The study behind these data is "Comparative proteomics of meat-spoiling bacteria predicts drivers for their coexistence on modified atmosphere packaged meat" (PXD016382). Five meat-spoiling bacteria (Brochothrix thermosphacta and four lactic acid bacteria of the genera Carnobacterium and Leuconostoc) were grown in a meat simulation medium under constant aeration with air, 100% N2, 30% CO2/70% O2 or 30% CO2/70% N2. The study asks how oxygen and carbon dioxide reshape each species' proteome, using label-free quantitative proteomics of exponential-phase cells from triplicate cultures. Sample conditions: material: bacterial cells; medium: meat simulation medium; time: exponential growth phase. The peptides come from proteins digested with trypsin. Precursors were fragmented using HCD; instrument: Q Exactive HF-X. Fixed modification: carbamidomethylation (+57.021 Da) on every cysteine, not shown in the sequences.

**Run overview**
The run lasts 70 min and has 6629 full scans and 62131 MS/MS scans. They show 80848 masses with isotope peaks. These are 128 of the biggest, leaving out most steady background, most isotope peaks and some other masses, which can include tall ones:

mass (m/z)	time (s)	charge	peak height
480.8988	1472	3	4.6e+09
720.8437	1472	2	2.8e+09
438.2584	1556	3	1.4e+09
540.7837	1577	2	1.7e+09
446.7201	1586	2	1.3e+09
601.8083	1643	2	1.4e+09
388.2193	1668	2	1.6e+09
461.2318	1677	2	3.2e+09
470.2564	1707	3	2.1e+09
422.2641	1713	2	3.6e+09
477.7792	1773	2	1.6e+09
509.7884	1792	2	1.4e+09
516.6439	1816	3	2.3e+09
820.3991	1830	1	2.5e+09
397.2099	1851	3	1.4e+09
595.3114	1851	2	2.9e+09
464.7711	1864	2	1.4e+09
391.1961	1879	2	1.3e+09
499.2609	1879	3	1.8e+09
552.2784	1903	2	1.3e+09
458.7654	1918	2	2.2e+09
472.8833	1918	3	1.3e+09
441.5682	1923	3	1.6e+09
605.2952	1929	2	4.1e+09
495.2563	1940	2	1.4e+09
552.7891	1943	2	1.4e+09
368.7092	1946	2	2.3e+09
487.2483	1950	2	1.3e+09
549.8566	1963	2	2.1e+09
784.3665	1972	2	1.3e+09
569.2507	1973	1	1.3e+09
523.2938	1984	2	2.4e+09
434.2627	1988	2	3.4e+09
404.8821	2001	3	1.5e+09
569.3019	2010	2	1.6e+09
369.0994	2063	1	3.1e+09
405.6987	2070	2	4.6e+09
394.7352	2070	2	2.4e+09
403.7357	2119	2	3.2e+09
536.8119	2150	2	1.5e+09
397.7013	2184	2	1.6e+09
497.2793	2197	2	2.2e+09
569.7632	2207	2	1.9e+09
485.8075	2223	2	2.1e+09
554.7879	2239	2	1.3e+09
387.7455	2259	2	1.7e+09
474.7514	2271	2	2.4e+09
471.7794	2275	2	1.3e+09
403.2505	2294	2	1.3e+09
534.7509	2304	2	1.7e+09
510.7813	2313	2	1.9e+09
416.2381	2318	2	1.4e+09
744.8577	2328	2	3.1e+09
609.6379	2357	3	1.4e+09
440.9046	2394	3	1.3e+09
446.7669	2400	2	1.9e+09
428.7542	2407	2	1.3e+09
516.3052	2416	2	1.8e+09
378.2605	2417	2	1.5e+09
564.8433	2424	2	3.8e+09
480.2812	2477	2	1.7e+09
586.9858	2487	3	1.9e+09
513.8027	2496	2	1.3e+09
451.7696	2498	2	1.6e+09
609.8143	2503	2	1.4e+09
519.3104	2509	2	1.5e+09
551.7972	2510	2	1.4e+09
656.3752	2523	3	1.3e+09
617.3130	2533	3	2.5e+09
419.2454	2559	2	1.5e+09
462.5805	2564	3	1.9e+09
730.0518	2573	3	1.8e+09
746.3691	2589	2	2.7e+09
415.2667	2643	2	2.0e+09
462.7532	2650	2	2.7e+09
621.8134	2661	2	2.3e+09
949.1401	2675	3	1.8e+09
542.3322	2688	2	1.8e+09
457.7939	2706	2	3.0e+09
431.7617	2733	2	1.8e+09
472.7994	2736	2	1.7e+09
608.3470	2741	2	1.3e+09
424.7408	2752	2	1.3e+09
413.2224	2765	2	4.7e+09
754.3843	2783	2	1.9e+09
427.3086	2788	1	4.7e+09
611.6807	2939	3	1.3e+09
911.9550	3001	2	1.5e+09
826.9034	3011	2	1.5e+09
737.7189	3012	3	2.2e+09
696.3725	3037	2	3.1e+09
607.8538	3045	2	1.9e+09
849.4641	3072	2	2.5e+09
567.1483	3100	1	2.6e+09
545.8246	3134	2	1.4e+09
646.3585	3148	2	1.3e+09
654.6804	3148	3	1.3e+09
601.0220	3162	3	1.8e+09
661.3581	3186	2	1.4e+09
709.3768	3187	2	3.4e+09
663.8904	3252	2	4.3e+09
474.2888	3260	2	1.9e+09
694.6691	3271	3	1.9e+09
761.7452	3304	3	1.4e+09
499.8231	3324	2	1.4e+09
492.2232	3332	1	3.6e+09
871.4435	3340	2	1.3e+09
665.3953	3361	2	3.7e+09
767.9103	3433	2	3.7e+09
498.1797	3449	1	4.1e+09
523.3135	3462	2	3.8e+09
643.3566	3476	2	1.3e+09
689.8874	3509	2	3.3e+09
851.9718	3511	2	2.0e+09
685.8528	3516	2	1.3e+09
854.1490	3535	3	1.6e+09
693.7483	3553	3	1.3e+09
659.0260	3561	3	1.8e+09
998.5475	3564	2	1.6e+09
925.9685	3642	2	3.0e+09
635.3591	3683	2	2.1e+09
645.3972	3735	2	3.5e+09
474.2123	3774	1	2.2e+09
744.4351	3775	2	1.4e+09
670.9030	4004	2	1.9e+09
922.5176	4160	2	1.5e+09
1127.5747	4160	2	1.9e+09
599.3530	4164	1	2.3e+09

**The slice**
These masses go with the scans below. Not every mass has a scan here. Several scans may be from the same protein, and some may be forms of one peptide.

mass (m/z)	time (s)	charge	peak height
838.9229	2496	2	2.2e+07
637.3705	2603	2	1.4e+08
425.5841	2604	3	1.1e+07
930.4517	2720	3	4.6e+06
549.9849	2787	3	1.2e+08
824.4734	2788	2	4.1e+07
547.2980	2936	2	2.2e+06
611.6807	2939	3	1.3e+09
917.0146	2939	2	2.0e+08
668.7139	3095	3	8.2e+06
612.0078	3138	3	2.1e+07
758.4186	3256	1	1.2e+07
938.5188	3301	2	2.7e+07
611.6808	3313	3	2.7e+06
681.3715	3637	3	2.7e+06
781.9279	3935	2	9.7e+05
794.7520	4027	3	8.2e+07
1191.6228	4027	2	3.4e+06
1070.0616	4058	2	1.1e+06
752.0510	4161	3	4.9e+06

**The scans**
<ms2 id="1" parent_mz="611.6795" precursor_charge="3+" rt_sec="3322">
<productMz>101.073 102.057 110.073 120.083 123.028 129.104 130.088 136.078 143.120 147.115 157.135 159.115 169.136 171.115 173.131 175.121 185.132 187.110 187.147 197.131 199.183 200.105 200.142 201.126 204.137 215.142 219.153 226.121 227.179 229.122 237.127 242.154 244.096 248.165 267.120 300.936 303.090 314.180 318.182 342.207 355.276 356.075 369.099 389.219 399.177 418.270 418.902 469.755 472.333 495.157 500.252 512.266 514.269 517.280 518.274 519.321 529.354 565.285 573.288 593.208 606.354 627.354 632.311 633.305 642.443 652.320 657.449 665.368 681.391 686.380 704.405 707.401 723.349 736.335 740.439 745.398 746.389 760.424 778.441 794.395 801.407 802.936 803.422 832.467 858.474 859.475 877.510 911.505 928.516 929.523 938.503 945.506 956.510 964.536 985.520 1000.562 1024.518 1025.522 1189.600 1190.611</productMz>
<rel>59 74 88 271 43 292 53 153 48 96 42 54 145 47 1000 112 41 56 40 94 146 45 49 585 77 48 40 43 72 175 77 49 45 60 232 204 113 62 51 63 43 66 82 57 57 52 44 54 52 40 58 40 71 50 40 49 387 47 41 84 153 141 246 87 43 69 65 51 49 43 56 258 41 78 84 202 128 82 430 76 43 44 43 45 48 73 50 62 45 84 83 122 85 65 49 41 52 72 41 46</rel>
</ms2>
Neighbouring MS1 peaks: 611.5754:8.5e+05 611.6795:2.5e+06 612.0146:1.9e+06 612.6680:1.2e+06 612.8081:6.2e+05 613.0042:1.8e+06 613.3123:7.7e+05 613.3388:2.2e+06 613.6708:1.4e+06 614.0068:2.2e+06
Candidates:
1. ANKAELIESVATSTGLTK, confident
Matched peaks: 147.115 y(1), 248.165 y(2), 418.270 y(4), 519.321 y(5), 606.354 y(6), 707.401 y(7), 778.441 y(8), 877.510 y(9), 964.536 y(10), 760.424 y(15)++, 514.269 b(5), 627.354 b(6), 740.439 b(7), 956.510 b(9), 129.104 y(1)-H2O, 130.088 y(1)-NH3, 201.126 y(4)-NH3++, 938.503 b(9)-H2O, 469.755 b(9)-H2O++, 928.516 a(9), 102.057 immonium E
Likely also present: KLLDYAQAGDNIGALLR (3+), giving 175.121 y(1), 355.276 b(3), 472.333 y(4), 529.354 y(5), 704.405 b(6), 832.467 b(7), 1189.600 b(11)

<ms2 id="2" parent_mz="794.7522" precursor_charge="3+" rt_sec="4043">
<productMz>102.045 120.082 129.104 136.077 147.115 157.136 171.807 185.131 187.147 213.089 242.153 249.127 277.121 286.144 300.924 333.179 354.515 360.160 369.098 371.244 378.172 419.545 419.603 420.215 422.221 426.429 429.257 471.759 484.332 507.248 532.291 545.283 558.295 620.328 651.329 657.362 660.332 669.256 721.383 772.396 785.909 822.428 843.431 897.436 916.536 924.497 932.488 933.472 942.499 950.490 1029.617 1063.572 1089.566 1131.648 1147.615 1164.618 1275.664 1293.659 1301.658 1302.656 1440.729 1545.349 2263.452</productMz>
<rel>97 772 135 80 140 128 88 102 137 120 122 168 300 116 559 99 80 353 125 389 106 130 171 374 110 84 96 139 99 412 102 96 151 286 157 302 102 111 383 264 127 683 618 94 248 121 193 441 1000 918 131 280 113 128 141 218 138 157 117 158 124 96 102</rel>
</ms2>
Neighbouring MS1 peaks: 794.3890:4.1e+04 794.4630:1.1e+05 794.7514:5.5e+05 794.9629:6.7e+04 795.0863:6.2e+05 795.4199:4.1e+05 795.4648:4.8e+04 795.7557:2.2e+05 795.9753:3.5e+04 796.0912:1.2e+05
Candidates:
1. KDATAAVDAVFETIQTTLSSGEK, confident
Matched peaks: 147.115 y(1), 333.179 y(3), 420.215 y(4), 507.248 y(5), 620.328 y(6), 721.383 y(7), 822.428 y(8), 950.490 y(9), 1063.572 y(10), 532.291 y(10)++, 1164.618 y(11), 1293.659 y(12), 1440.729 y(13), 558.295 b(6), 657.362 b(7), 772.396 b(8), 843.431 b(9), 422.221 b(9)++, 942.499 b(10), 471.759 b(10)++, 1089.566 b(11), 545.283 b(11)++, 660.332 b(13)++, 129.104 y(1)-H2O, 932.488 y(9)-H2O, 933.472 y(9)-NH3, 1147.615 y(11)-NH3, 1275.664 y(12)-H2O, 924.497 b(10)-H2O, 1301.658 b(13)-H2O, 1302.656 b(13)-NH3, 651.329 b(13)-H2O++, 242.153 internal IQ, 249.127 internal FE-CO, 277.121 internal FE, 286.144 internal AVD, 360.160 internal FET-H2O, 378.172 internal FET, 120.082 immonium F

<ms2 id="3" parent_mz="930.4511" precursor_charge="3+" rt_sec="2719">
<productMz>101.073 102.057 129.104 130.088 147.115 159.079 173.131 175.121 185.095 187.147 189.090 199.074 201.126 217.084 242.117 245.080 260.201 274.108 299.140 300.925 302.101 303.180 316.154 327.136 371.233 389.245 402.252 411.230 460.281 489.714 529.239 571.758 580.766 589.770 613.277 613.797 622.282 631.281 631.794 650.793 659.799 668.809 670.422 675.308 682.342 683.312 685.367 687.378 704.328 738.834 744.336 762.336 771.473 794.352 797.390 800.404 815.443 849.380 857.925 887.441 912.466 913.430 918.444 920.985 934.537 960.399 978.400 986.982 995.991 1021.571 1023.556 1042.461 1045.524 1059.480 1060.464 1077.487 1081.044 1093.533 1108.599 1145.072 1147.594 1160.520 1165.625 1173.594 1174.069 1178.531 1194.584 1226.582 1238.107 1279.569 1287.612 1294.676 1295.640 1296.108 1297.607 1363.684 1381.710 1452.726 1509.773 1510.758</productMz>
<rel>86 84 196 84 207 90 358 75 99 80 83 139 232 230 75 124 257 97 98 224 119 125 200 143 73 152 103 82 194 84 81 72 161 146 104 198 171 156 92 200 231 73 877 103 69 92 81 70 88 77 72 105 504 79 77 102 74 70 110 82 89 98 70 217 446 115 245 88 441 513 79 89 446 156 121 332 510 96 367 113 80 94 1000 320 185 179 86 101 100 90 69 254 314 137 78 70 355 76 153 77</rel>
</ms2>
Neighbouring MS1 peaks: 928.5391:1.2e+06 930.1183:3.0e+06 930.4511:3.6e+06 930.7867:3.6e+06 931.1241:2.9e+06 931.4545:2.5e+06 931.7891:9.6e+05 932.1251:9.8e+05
Candidates:
1. ESSKNESSEVTTGASEGSSYTPLAELK at M+1, confident
Matched peaks: 147.115 y(1), 260.201 y(2), 389.245 y(3), 460.281 y(4), 670.422 y(6), 771.473 y(7), 934.537 y(8), 1021.571 y(9), 1108.599 y(10), 1165.625 y(11), 1294.676 y(12), 1381.710 y(13), 1452.726 y(14), 1509.773 y(15), 217.084 b(2), 675.308 b(6), 762.336 b(7), 849.380 b(8), 978.400 b(9), 489.714 b(9)++, 1077.487 b(10), 1178.531 b(11), 589.770 b(11)++, 1279.569 b(12), 668.809 b(13)++, 704.328 b(14)++, 129.104 y(1)-H2O, 130.088 y(1)-NH3, 371.233 y(3)-H2O, 1147.594 y(11)-H2O, 1363.684 y(13)-H2O, 682.342 y(13)-H2O++, 797.390 y(16)-NH3++, 199.074 b(2)-H2O, 529.239 b(5)-NH3, 744.336 b(7)-H2O, 960.399 b(9)-H2O, 1059.480 b(10)-H2O, 1060.464 b(10)-NH3, 1160.520 b(11)-H2O, 580.766 b(11)-H2O++, 631.281 b(12)-H2O++, 659.799 b(13)-H2O++, 738.834 b(15)-H2O++, 102.057 a(1), 189.090 a(2), 159.079 internal TG, 173.131 internal VT-CO, 201.126 internal VT, 274.108 internal SEG, 316.154 internal SEV, 411.230 internal PLAE

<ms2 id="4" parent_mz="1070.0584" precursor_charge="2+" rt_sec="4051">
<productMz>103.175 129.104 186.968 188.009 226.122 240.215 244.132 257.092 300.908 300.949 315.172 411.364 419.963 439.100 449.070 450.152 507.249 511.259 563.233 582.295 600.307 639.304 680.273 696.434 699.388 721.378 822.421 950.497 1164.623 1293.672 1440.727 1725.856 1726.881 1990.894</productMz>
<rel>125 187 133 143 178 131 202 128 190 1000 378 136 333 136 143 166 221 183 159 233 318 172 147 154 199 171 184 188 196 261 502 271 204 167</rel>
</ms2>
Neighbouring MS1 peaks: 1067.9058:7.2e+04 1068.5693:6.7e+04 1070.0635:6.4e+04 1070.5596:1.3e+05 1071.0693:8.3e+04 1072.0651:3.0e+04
Compared with scan 2, the neutral mass is about 243.13 Da lighter. The peaks in common include scan 2's y(5), y(7), y(8), y(9), y(11), y(12) and y(13). Moved by the same mass: that scan's b(6) to 315.172 (b(4) here), b(9) to 600.307 (b(7) here).
Candidates:
1. ATAAVDAVFETIQTTLSSGEK, confident
Matched peaks: 507.249 y(5), 721.378 y(7), 822.421 y(8), 950.497 y(9), 1164.623 y(11), 1293.672 y(12), 1440.727 y(13), 1725.856 y(16), 244.132 b(3), 315.172 b(4), 600.307 b(7), 699.388 b(8), 129.104 y(1)-H2O, 226.122 b(3)-H2O, 511.259 b(6)-H2O, 582.295 b(7)-H2O

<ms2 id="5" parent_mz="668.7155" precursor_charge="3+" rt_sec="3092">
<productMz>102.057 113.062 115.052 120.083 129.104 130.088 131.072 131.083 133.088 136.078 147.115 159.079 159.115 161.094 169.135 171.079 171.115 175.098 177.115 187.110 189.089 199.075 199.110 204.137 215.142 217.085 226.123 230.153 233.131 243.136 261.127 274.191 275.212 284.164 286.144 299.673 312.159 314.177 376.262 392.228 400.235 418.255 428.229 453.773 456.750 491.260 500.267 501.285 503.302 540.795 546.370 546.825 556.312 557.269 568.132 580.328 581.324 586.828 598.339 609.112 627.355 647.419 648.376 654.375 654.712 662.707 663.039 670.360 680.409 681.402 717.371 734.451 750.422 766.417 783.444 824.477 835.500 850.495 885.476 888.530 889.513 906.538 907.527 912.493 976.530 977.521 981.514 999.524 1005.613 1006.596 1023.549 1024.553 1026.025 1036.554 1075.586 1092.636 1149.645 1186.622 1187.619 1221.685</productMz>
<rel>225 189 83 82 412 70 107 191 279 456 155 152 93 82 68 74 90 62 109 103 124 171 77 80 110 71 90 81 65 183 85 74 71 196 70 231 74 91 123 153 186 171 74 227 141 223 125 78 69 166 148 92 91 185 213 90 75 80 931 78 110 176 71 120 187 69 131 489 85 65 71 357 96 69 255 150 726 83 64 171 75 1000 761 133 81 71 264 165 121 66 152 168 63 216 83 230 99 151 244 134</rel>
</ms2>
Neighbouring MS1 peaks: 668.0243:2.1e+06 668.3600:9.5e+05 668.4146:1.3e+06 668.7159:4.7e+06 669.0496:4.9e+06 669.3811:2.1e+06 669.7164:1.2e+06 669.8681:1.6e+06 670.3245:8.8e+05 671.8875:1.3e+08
Candidates:
1. (carb)-ANKAELIESVATSTGLTKK, likely
Matched peaks: 147.115 y(1), 275.212 y(2), 376.262 y(3), 546.370 y(5), 647.419 y(6), 734.451 y(7), 835.500 y(8), 418.255 y(8)++, 906.538 y(9), 453.773 y(9)++, 1005.613 y(10), 503.302 y(10)++, 1092.636 y(11), 546.825 y(11)++, 1221.685 y(12), 824.477 y(16)++, 115.052 b(1), 428.229 b(4), 670.360 b(6), 783.444 b(7), 392.228 b(7)++, 912.493 b(8), 456.750 b(8)++, 999.524 b(9), 500.267 b(9)++, 129.104 y(1)-H2O, 130.088 y(1)-NH3, 888.530 y(9)-H2O, 889.513 y(9)-NH3, 766.417 b(7)-NH3, 981.514 b(9)-H2O, 491.260 b(9)-H2O++, 540.795 b(10)-H2O++, 400.235 a(4), 662.707 parent-H2O+++, 663.039 parent-NH3+++, 131.083 internal TG-CO, 159.079 internal TG, 159.115 internal SV-CO, 161.094 internal TS-CO, 171.079 internal TS-H2O, 171.115 internal VA, 187.110 internal SV, 189.089 internal TS, 199.075 internal ES-H2O, 215.142 internal LT, 217.085 internal ES, 230.153 internal TK, 243.136 internal EL, 314.177 internal AEL, 102.057 immonium E

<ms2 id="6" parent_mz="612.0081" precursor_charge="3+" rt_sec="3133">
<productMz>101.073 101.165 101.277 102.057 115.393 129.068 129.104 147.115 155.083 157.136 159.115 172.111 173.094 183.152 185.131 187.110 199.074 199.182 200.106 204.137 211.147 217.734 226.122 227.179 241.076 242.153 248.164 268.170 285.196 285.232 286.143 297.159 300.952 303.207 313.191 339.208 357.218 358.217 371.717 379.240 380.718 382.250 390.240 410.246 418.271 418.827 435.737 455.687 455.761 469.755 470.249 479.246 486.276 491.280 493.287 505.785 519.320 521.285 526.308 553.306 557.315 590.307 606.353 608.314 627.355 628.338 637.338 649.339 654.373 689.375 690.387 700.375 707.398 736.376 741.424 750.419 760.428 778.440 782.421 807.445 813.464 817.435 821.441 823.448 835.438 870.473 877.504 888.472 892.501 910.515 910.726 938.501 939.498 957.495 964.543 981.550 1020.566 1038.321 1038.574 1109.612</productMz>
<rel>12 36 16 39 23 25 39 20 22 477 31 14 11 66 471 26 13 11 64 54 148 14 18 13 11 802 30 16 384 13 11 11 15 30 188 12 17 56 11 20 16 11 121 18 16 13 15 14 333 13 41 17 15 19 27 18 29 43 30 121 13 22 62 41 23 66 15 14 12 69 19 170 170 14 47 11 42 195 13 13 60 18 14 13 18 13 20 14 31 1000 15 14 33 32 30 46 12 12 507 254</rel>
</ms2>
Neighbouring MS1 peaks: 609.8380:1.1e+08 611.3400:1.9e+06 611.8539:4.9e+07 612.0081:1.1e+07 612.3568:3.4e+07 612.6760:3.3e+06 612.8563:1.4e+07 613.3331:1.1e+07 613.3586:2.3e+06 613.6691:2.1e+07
Compared with scan 1, the neutral mass is about 0.99 Da heavier. Shared peaks include scan 1's y(4), y(5), y(6), y(7), y(8), y(9), y(10) and y(15)++. Moved by the same mass: that scan's b(6) to 628.338, b(7) to 741.424, b(9) to 957.495.
Candidates:
1. AN(deam)KAELIESVATSTGLTK, possible
Matched peaks: 147.115 y(1), 248.164 y(2), 418.271 y(4), 519.320 y(5), 606.353 y(6), 707.398 y(7), 778.440 y(8), 877.504 y(9), 964.543 y(10), 760.428 y(15)++, 628.338 b(6), 741.424 b(7), 870.473 b(8), 435.737 b(8)++, 957.495 b(9), 129.104 y(1)-H2O, 380.718 y(8)-H2O++, 297.159 b(3)-H2O, 939.498 b(9)-H2O, 470.249 b(9)-H2O++, 649.339 b(13)-H2O++, 835.438 b(17)-H2O++, 102.057 immonium E

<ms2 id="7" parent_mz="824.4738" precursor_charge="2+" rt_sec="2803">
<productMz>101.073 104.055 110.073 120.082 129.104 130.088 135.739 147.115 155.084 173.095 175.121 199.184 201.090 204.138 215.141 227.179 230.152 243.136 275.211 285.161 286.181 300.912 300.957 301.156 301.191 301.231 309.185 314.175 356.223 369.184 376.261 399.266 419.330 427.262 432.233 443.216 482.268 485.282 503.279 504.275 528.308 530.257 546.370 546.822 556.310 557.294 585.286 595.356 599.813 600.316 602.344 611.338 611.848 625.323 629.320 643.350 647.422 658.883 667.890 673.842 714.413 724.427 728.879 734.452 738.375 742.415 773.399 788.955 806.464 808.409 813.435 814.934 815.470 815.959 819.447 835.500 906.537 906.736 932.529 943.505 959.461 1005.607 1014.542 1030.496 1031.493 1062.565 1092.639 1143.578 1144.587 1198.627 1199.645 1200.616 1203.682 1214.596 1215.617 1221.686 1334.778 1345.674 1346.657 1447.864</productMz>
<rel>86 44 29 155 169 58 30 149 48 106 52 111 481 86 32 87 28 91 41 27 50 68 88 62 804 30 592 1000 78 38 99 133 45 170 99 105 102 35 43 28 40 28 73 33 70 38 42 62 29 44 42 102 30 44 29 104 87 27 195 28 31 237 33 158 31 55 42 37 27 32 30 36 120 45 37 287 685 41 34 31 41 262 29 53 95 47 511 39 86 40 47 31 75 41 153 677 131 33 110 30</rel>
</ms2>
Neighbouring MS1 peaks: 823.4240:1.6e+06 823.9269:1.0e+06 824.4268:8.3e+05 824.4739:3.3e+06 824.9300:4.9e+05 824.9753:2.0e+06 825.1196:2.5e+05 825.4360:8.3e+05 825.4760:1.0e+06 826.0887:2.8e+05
Candidates:
1. AELIESVATSTGLTKK, confident
Matched peaks: 147.115 y(1), 275.211 y(2), 376.261 y(3), 546.370 y(5), 647.422 y(6), 734.452 y(7), 835.500 y(8), 906.537 y(9), 1005.607 y(10), 1092.639 y(11), 546.822 y(11)++, 1221.686 y(12), 611.338 y(12)++, 1334.778 y(13), 667.890 y(13)++, 1447.864 y(14), 724.427 y(14)++, 788.955 y(15)++, 201.090 b(2), 314.175 b(3), 427.262 b(4), 556.310 b(5), 813.435 b(8), 129.104 y(1)-H2O, 130.088 y(1)-NH3, 1203.682 y(12)-H2O, 602.344 y(12)-H2O++, 658.883 y(13)-H2O++, 625.323 b(6)-H2O, 742.415 b(15)-H2O++, 173.095 a(2), 286.181 a(3), 399.266 a(4), 528.308 a(5), 815.470 parent-H2O++, 815.959 parent-NH3++, 199.184 internal LI-CO, 215.141 internal LT, 227.179 internal LI, 230.152 internal TK, 243.136 internal EL, 356.223 internal ELI

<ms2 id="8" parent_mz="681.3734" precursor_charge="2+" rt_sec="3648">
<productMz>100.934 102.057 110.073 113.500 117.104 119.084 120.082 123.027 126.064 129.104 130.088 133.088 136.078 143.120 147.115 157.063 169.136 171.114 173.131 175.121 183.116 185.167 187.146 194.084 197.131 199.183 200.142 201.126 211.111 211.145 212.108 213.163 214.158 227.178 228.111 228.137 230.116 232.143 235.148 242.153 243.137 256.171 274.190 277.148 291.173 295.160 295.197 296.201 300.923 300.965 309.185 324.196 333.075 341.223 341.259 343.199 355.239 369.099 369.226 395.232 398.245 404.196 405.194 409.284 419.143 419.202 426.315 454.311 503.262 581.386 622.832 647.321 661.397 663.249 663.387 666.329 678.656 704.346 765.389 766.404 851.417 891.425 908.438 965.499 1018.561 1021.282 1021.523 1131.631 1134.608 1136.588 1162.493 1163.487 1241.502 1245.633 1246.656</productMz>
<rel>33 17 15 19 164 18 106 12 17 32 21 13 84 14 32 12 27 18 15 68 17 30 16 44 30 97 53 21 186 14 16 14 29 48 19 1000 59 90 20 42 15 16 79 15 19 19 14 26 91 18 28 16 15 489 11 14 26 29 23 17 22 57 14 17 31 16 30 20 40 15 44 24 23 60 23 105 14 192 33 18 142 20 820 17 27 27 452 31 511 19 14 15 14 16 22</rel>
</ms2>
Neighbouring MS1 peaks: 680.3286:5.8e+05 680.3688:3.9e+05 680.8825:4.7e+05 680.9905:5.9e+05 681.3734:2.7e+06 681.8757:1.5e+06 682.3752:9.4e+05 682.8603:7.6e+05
Candidates:
1. VQLIGFGN(-nh3)FEVR, likely
Matched peaks: 175.121 y(1), 274.190 y(2), 647.321 y(5), 704.346 y(6), 851.417 y(7), 908.438 y(8), 1021.523 y(9), 1134.608 y(10), 228.137 b(2), 341.223 b(3), 454.311 b(4), 1245.633 y(11)-NH3, 622.832 y(11)-H2O++, 211.111 b(2)-NH3, 324.196 b(3)-NH3, 200.142 a(2), 426.315 a(4), 143.120 internal IG-CO, 171.114 internal IG, 199.183 internal LI-CO, 214.158 internal QL-CO, 227.178 internal LI, 242.153 internal QL, 355.239 internal QLI, 102.057 immonium E, 120.082 immonium F

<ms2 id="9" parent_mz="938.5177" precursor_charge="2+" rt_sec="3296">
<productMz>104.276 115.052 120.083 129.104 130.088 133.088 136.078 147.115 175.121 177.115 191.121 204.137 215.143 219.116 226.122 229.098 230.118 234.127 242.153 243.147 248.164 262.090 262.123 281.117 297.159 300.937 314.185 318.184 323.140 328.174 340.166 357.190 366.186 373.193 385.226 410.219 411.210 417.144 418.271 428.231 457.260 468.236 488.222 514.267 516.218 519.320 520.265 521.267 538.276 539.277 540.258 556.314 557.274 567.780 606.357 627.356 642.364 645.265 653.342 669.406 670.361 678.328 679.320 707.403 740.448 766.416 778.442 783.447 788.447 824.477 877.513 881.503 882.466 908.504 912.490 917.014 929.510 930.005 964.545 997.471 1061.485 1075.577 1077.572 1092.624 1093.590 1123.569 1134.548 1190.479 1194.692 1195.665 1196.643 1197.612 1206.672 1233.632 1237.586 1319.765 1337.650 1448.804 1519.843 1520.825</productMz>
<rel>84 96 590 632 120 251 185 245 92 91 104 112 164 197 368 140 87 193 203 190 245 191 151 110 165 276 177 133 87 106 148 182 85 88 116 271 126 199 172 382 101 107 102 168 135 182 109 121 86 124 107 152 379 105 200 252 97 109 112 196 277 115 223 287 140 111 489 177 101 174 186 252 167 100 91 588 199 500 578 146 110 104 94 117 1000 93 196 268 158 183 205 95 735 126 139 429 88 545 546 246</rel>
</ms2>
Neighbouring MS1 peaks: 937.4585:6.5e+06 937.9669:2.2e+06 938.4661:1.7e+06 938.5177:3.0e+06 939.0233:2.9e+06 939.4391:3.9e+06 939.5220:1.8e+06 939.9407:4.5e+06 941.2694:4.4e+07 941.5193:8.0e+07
Relative to scan 1, this peptide measures about 43.00 Da heavier. Recurring here: that scan's y(2), y(4), y(5), y(6), y(7), y(8), y(9) and y(10). Shifted by that mass: scan 1's b(5) to 557.274, b(6) to 670.361, b(7) to 783.447.
Candidates:
1. (carb)-ANKAELIESVATSTGLTK, probable
Matched peaks: 147.115 y(1), 248.164 y(2), 418.271 y(4), 519.320 y(5), 606.357 y(6), 707.403 y(7), 778.442 y(8), 877.513 y(9), 964.545 y(10), 1093.590 y(11), 1206.672 y(12), 1319.765 y(13), 1448.804 y(14), 1519.843 y(15), 824.477 y(16)++, 881.503 y(17)++, 115.052 b(1), 229.098 b(2), 357.190 b(3), 428.231 b(4), 557.274 b(5), 670.361 b(6), 783.447 b(7), 912.490 b(8), 129.104 y(1)-H2O, 130.088 y(1)-NH3, 1075.577 y(11)-H2O, 340.166 b(3)-NH3, 410.219 b(4)-H2O, 766.416 b(7)-NH3, 642.364 a(6), 929.510 parent-H2O++, 930.005 parent-NH3++, 215.143 internal LT, 243.147 internal NK, 314.185 internal NKA

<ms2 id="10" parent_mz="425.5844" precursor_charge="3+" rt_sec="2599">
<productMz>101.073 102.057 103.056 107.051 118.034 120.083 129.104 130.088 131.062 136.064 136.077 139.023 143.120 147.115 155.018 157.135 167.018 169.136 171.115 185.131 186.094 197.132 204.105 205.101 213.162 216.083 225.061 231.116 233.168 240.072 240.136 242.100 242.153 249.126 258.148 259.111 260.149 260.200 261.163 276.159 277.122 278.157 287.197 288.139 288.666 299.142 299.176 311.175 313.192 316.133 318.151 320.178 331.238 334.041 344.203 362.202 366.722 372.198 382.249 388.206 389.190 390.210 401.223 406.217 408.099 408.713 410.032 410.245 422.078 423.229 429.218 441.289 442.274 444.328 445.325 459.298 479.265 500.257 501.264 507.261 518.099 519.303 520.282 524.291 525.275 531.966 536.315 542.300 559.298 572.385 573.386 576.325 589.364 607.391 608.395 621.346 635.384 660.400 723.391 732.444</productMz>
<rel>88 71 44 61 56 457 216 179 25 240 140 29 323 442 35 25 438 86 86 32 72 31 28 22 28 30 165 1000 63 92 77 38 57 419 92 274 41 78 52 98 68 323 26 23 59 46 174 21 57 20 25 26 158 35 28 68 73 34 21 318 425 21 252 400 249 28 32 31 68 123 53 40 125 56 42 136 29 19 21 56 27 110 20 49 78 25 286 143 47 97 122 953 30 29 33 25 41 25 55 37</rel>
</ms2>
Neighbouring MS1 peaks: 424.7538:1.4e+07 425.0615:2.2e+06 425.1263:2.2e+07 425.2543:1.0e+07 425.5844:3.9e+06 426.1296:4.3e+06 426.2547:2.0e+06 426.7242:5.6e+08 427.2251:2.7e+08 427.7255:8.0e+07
Candidates:
1. EKGLNPVIFEK at M+1, confident
Matched peaks: 147.115 y(1), 276.159 y(2), 423.229 y(3), 536.315 y(4), 635.384 y(5), 732.444 y(6), 366.722 y(6)++, 258.148 b(2), 542.300 b(5), 320.178 b(6)++, 129.104 y(1)-H2O, 130.088 y(1)-NH3, 260.149 y(4)-NH3++, 240.136 b(2)-H2O, 410.245 b(4)-H2O, 524.291 b(5)-H2O, 525.275 b(5)-NH3, 621.346 b(6)-H2O, 311.175 b(6)-H2O++, 102.057 a(1), 120.083 immonium F

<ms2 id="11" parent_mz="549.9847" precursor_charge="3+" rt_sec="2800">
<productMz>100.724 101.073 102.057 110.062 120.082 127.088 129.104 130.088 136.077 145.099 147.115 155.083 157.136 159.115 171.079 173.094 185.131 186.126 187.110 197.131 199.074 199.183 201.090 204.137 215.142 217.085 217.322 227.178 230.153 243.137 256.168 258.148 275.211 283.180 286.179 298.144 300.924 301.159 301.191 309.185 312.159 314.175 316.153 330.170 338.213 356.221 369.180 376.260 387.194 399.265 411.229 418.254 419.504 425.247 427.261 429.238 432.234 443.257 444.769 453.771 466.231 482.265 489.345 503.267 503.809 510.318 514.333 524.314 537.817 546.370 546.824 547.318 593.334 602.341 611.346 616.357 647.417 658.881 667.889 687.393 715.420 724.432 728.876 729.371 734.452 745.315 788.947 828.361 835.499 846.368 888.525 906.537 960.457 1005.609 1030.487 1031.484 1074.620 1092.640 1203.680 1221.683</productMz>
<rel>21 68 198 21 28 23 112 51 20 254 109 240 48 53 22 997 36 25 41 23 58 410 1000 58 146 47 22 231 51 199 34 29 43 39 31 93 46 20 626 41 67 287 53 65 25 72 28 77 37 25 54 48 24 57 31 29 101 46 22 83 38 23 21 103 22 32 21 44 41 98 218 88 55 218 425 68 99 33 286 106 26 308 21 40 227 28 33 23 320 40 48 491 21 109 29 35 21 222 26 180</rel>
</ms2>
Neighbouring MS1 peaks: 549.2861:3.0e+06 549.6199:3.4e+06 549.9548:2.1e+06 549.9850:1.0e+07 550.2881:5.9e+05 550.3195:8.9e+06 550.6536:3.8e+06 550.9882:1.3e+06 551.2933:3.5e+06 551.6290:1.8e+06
Same neutral mass as scan 7, in a different charge state and at about the same time. The peaks in common include scan 7's y(10), y(11), y(11)++, y(12), y(12)++, y(13)++, y(14)++ and y(15)++.
Candidates:
1. AELIESVATSTGLTKK, confident
Matched peaks: 147.115 y(1), 275.211 y(2), 376.260 y(3), 489.345 y(4), 546.370 y(5), 647.417 y(6), 734.452 y(7), 835.499 y(8), 418.254 y(8)++, 906.537 y(9), 453.771 y(9)++, 1005.609 y(10), 1092.640 y(11), 546.824 y(11)++, 1221.683 y(12), 611.346 y(12)++, 667.889 y(13)++, 724.432 y(14)++, 788.947 y(15)++, 201.090 b(2), 314.175 b(3), 427.261 b(4), 129.104 y(1)-H2O, 130.088 y(1)-NH3, 888.525 y(9)-H2O, 444.769 y(9)-H2O++, 1074.620 y(11)-H2O, 537.817 y(11)-H2O++, 1203.680 y(12)-H2O, 602.341 y(12)-H2O++, 658.881 y(13)-H2O++, 715.420 y(14)-H2O++, 173.094 a(2), 286.179 a(3), 399.265 a(4), 159.115 internal SV-CO, 187.110 internal SV, 197.131 internal LT-H2O, 199.074 internal ES-H2O, 199.183 internal LI-CO, 215.142 internal LT, 217.085 internal ES, 227.178 internal LI, 230.153 internal TK, 243.137 internal EL, 258.148 internal SVA, 298.144 internal ESV-H2O, 312.159 internal IES-H2O, 316.153 internal ESV, 330.170 internal IES, 338.213 internal ELI-H2O, 356.221 internal ELI, 387.194 internal ESVA, 429.238 internal IESV, 443.257 internal LIES, 102.057 immonium E

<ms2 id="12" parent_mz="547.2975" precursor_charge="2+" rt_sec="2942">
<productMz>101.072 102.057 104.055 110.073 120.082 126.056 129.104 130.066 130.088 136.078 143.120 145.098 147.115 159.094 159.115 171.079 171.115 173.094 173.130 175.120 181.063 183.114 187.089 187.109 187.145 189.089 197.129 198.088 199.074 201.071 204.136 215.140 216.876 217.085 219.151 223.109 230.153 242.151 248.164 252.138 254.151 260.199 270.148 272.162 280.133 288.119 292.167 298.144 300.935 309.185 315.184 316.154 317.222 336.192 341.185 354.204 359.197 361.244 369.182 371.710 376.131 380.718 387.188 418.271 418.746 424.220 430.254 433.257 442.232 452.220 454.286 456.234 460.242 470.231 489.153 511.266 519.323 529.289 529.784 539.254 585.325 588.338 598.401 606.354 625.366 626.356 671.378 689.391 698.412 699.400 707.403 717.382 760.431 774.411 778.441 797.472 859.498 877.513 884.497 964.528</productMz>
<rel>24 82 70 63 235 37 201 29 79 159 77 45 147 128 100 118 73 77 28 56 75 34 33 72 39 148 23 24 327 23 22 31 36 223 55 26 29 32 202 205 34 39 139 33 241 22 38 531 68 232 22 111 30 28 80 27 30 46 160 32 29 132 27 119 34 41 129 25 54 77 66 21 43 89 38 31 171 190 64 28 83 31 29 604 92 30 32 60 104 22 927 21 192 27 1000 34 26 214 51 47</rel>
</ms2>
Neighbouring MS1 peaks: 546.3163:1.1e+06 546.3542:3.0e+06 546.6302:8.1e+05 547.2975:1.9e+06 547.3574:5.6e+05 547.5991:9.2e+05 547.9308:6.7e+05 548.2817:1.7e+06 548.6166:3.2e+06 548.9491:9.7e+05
Relative to scan 1, this peptide measures about 739.44 Da lighter. Recurring here: scan 1's y(1), y(2), y(4), y(5), y(6), y(7), y(8) and y(9).
Candidates:
1. ESVATSTGLTK, confident
Matched peaks: 147.115 y(1), 248.164 y(2), 418.271 y(4), 519.323 y(5), 606.354 y(6), 707.403 y(7), 354.204 y(7)++, 778.441 y(8), 877.513 y(9), 217.085 b(2), 316.154 b(3), 387.188 b(4), 129.104 y(1)-H2O, 130.088 y(1)-NH3, 230.153 y(2)-H2O, 588.338 y(6)-H2O, 689.391 y(7)-H2O, 760.431 y(8)-H2O, 380.718 y(8)-H2O++, 859.498 y(9)-H2O, 430.254 y(9)-H2O++, 199.074 b(2)-H2O, 298.144 b(3)-H2O, 369.182 b(4)-H2O, 470.231 b(5)-H2O, 102.057 a(1), 189.089 a(2), 359.197 a(4), 143.120 internal VA-CO, 145.098 internal AT-CO, 159.115 internal SV-CO, 171.115 internal VA, 173.094 internal AT, 187.109 internal SV, 187.145 internal LT-CO, 197.129 internal LT-H2O, 215.140 internal LT, 254.151 internal VAT-H2O, 272.162 internal VAT

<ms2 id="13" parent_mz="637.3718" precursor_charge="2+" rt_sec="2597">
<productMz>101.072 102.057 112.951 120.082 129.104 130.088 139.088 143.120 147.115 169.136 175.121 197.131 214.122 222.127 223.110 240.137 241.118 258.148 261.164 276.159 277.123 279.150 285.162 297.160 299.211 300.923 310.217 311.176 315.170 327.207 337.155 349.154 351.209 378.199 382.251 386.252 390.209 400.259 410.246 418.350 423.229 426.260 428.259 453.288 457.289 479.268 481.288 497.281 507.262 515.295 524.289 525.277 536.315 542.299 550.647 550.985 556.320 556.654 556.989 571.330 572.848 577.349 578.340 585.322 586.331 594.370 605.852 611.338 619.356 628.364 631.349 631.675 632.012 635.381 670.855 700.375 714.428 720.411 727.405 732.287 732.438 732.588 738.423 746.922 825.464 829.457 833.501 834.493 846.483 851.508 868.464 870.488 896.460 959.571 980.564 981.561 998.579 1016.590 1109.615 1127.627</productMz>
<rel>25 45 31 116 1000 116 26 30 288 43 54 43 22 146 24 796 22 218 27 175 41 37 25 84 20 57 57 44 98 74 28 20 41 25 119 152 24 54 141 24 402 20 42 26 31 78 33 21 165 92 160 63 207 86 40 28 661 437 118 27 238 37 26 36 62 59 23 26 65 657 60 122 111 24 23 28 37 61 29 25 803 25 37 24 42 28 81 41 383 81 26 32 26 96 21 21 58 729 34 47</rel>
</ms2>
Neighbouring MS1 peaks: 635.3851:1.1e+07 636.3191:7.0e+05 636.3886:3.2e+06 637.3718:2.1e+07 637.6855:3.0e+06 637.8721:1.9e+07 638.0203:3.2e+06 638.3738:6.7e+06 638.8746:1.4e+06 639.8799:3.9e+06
Candidates:
1. EKGLNPVIFEK, confident
Matched peaks: 147.115 y(1), 276.159 y(2), 423.229 y(3), 536.315 y(4), 635.381 y(5), 732.438 y(6), 846.483 y(7), 959.571 y(8), 1016.590 y(9), 572.848 y(10)++, 258.148 b(2), 315.170 b(3), 428.259 b(4), 542.299 b(5), 738.423 b(7), 851.508 b(8), 426.260 b(8)++, 998.579 b(9), 1127.627 b(10), 129.104 y(1)-H2O, 130.088 y(1)-NH3, 714.428 y(6)-H2O, 829.457 y(7)-NH3, 240.137 b(2)-H2O, 241.118 b(2)-NH3, 297.160 b(3)-H2O, 410.246 b(4)-H2O, 524.289 b(5)-H2O, 525.277 b(5)-NH3, 311.176 b(6)-H2O++, 720.411 b(7)-H2O, 833.501 b(8)-H2O, 980.564 b(9)-H2O, 981.561 b(9)-NH3, 1109.615 b(10)-H2O, 102.057 a(1), 400.259 a(4), 628.364 parent-H2O++, 169.136 internal PV-CO, 197.131 internal PV, 261.164 internal IF, 277.123 internal FE, 285.162 internal GLN, 299.211 internal KGL, 310.217 internal PVI, 390.209 internal IFE, 457.289 internal PVIF, 586.331 internal PVIFE, 120.082 immonium F

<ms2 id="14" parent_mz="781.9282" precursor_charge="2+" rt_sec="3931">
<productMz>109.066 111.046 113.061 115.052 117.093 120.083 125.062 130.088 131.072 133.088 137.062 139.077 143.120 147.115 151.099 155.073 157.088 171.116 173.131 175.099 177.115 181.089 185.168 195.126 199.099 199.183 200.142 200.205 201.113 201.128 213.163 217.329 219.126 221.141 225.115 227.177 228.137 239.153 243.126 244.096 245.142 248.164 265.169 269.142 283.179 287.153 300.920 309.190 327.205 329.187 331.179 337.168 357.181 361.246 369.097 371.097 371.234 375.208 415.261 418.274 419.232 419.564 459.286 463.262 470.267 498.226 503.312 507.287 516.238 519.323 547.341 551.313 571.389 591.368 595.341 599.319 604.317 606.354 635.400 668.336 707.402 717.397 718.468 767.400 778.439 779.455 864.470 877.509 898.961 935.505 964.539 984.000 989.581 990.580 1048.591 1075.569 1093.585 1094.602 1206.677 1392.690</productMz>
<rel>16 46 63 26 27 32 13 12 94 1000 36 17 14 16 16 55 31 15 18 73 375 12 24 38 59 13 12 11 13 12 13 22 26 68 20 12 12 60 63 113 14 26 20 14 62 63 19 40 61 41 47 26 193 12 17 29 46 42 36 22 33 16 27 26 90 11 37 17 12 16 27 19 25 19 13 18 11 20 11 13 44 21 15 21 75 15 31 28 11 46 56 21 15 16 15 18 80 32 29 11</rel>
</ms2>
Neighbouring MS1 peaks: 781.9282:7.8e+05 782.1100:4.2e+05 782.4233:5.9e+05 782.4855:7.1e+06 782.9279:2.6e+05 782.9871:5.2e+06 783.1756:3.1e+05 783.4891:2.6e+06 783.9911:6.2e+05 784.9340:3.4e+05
Compared with scan 9, this peptide measures about 313.18 Da lighter. Recurring here: that scan's y(5), y(6), y(7), y(8), y(9), y(10), y(11) and y(12). Moved by the same mass: that scan's b(5) to 244.096 (b(2) here), b(6) to 357.181 (b(3) here), b(7) to 470.267 (b(4) here).
Candidates:
1. (carb)-AELIESVATSTGLTK, probable
Matched peaks: 147.115 y(1), 248.164 y(2), 361.246 y(3), 418.274 y(4), 519.323 y(5), 606.354 y(6), 707.402 y(7), 778.439 y(8), 877.509 y(9), 964.539 y(10), 1093.585 y(11), 1206.677 y(12), 115.052 b(1), 244.096 b(2), 357.181 b(3), 470.267 b(4), 130.088 y(1)-NH3, 1075.569 y(11)-H2O, 668.336 b(6)-H2O, 767.400 b(7)-H2O, 329.187 a(3)

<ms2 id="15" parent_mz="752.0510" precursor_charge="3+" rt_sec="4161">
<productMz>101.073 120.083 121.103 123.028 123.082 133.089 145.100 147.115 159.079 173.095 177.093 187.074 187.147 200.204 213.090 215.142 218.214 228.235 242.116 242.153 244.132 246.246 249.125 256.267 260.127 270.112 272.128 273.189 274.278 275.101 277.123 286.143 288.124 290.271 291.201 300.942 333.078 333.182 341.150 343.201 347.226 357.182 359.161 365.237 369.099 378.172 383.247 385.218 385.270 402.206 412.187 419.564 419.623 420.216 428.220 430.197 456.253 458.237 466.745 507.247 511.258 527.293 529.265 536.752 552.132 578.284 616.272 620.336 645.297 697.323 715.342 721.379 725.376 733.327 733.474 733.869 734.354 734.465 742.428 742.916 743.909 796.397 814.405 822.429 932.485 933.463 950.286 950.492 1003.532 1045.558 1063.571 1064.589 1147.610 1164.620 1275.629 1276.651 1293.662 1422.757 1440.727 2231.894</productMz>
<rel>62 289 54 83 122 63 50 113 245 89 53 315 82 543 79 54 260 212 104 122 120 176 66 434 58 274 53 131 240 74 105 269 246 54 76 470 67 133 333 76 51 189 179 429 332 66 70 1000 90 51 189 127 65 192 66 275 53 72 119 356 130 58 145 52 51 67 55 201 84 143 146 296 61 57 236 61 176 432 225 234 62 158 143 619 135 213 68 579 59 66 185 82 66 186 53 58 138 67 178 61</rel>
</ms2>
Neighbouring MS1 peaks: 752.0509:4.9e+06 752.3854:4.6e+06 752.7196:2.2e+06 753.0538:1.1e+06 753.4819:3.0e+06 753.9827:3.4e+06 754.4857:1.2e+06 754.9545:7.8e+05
Against scan 4, the neutral mass is about 115.03 Da heavier. Recurring here: scan 4's y(5), y(7), y(8), y(9), y(11), y(12) and y(13). Shifted by that mass: that scan's b(3) to 359.161 (b(4) here), b(4) to 430.197 (b(5) here), b(7) to 715.342 (b(8) here), b(8) to 814.405 (b(9) here).
Candidates:
1. DATAAVDAVFETIQTTLSSGEK, confident
Matched peaks: 147.115 y(1), 333.182 y(3), 420.216 y(4), 507.247 y(5), 620.336 y(6), 721.379 y(7), 822.429 y(8), 950.492 y(9), 1063.571 y(10), 1164.620 y(11), 1293.662 y(12), 1440.727 y(13), 187.074 b(2), 288.124 b(3), 359.161 b(4), 430.197 b(5), 529.265 b(6), 715.342 b(8), 814.405 b(9), 402.206 y(4)-H2O, 932.485 y(9)-H2O, 933.463 y(9)-NH3, 466.745 y(9)-H2O++, 1045.558 y(10)-H2O, 1147.610 y(11)-NH3, 1276.651 y(12)-NH3, 1422.757 y(13)-H2O, 270.112 b(3)-H2O, 341.150 b(4)-H2O, 412.187 b(5)-H2O, 511.258 b(6)-H2O, 697.323 b(8)-H2O, 796.397 b(9)-H2O, 159.079 a(2), 260.127 a(3), 145.100 internal AT-CO, 173.095 internal AT, 187.147 internal TI-CO, 215.142 internal TI, 242.153 internal IQ, 244.132 internal ATA, 249.125 internal FE-CO, 277.123 internal FE, 286.143 internal AVD, 343.201 internal TIQ, 357.182 internal AAVD, 378.172 internal FET, 101.073 immonium Q, 120.083 immonium F

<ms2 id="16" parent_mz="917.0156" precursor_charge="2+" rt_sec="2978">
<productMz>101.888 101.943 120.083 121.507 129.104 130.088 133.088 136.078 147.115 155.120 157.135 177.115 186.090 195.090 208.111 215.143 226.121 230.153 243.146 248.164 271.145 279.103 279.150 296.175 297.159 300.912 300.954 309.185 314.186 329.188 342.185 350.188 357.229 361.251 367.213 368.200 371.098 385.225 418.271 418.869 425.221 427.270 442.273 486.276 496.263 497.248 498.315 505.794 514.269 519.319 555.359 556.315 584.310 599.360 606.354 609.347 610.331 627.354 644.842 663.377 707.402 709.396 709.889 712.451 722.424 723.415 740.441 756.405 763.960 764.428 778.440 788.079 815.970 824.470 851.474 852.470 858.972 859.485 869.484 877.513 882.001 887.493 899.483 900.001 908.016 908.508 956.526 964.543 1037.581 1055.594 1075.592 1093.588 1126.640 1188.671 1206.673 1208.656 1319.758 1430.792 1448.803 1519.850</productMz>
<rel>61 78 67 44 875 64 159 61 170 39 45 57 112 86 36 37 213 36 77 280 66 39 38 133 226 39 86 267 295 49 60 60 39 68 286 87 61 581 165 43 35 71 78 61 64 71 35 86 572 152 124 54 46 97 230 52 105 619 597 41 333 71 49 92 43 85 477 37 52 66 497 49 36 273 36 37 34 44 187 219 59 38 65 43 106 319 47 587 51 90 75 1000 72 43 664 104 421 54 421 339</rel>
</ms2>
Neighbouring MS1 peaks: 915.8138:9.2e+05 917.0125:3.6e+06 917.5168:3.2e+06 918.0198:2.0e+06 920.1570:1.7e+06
Same neutral mass as scan 1, at another charge, but 6 min earlier. Recurring here: that scan's y(2), y(4), y(5), y(6), y(7), y(8), y(9) and y(10).
Candidates:
1. ANKAELIESVATSTGLTK, confident
Matched peaks: 147.115 y(1), 248.164 y(2), 361.251 y(3), 418.271 y(4), 519.319 y(5), 606.354 y(6), 707.402 y(7), 778.440 y(8), 877.513 y(9), 964.543 y(10), 1093.588 y(11), 1206.673 y(12), 1319.758 y(13), 1448.803 y(14), 1519.850 y(15), 824.470 y(16)++, 186.090 b(2), 314.186 b(3), 385.225 b(4), 514.269 b(5), 627.354 b(6), 740.441 b(7), 869.484 b(8), 956.526 b(9), 1055.594 b(10), 129.104 y(1)-H2O, 130.088 y(1)-NH3, 230.153 y(2)-H2O, 1188.671 y(12)-H2O, 1430.792 y(14)-H2O, 296.175 b(3)-H2O, 297.159 b(3)-NH3, 367.213 b(4)-H2O, 368.200 b(4)-NH3, 496.263 b(5)-H2O, 609.347 b(6)-H2O, 610.331 b(6)-NH3, 722.424 b(7)-H2O, 723.415 b(7)-NH3, 851.474 b(8)-H2O, 1037.581 b(10)-H2O, 357.229 a(4), 486.276 a(5), 599.360 a(6), 908.016 parent-H2O++, 908.508 parent-NH3++, 215.143 internal LT, 243.146 internal NK, 329.188 internal KAE, 442.273 internal KAEL, 852.470 b(8)-H2O M+1

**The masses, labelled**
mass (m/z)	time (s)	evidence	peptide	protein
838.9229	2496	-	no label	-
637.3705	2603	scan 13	EKGLNPVIFEK	Flavocytochrome c (A0AAW9K2B2)
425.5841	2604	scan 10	EKGLNPVIFEK at M+1	Flavocytochrome c (A0AAW9K2B2)
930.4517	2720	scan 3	ESSKNESSEVTTGASEGSSYTPLAELK at M+1	Flavocytochrome c (A0AAW9K2B2)
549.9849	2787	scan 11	AELIESVATSTGLTKK	DNA-binding protein HU (A0AAW9KA31)
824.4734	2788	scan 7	AELIESVATSTGLTKK	DNA-binding protein HU (A0AAW9KA31)
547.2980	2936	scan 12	ESVATSTGLTK	DNA-binding protein HU (A0AAW9KA31)
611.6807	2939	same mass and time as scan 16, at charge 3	ANKAELIESVATSTGLTK	DNA-binding protein HU (A0AAW9KA31)
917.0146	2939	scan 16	ANKAELIESVATSTGLTK	DNA-binding protein HU (A0AAW9KA31)
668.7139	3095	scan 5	(carb)-ANKAELIESVATSTGLTKK (uncertain)	DNA-binding protein HU (A0AAW9KA31), if the peptide is right
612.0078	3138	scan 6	AN(deam)KAELIESVATSTGLTK (uncertain)	DNA-binding protein HU (A0AAW9KA31), if the peptide is right
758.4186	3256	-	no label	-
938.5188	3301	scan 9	(carb)-ANKAELIESVATSTGLTK	DNA-binding protein HU (A0AAW9KA31)
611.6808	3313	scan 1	ANKAELIESVATSTGLTK	DNA-binding protein HU (A0AAW9KA31)
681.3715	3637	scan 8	VQLIGFGN(-nh3)FEVR (uncertain)	DNA-binding protein HU (A0AAW9KA31), if the peptide is right
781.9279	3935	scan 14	(carb)-AELIESVATSTGLTK	DNA-binding protein HU (A0AAW9KA31)
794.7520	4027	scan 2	KDATAAVDAVFETIQTTLSSGEK	DNA-binding protein HU (A0AAW9KA31)
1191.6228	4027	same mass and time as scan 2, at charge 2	KDATAAVDAVFETIQTTLSSGEK	DNA-binding protein HU (A0AAW9KA31)
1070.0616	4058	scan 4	ATAAVDAVFETIQTTLSSGEK	DNA-binding protein HU (A0AAW9KA31)
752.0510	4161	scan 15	DATAAVDAVFETIQTTLSSGEK	DNA-binding protein HU (A0AAW9KA31)

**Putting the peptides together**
- Scans 1, 2, 4, 7, 9, 11, 12, 14, 15 and 16: 7 peptides of DNA-binding protein HU (RAK27_17515, A0AAW9KA31). These scans cover residues 2-42 of its 91 residues. Scans 5, 6 and 8 may belong here too.
- Scans 3, 10 and 13: 2 peptides of Flavocytochrome c (RAK27_07835, A0AAW9K2B2). These scans cover residues 36-62 and 85-95 of its 510 residues.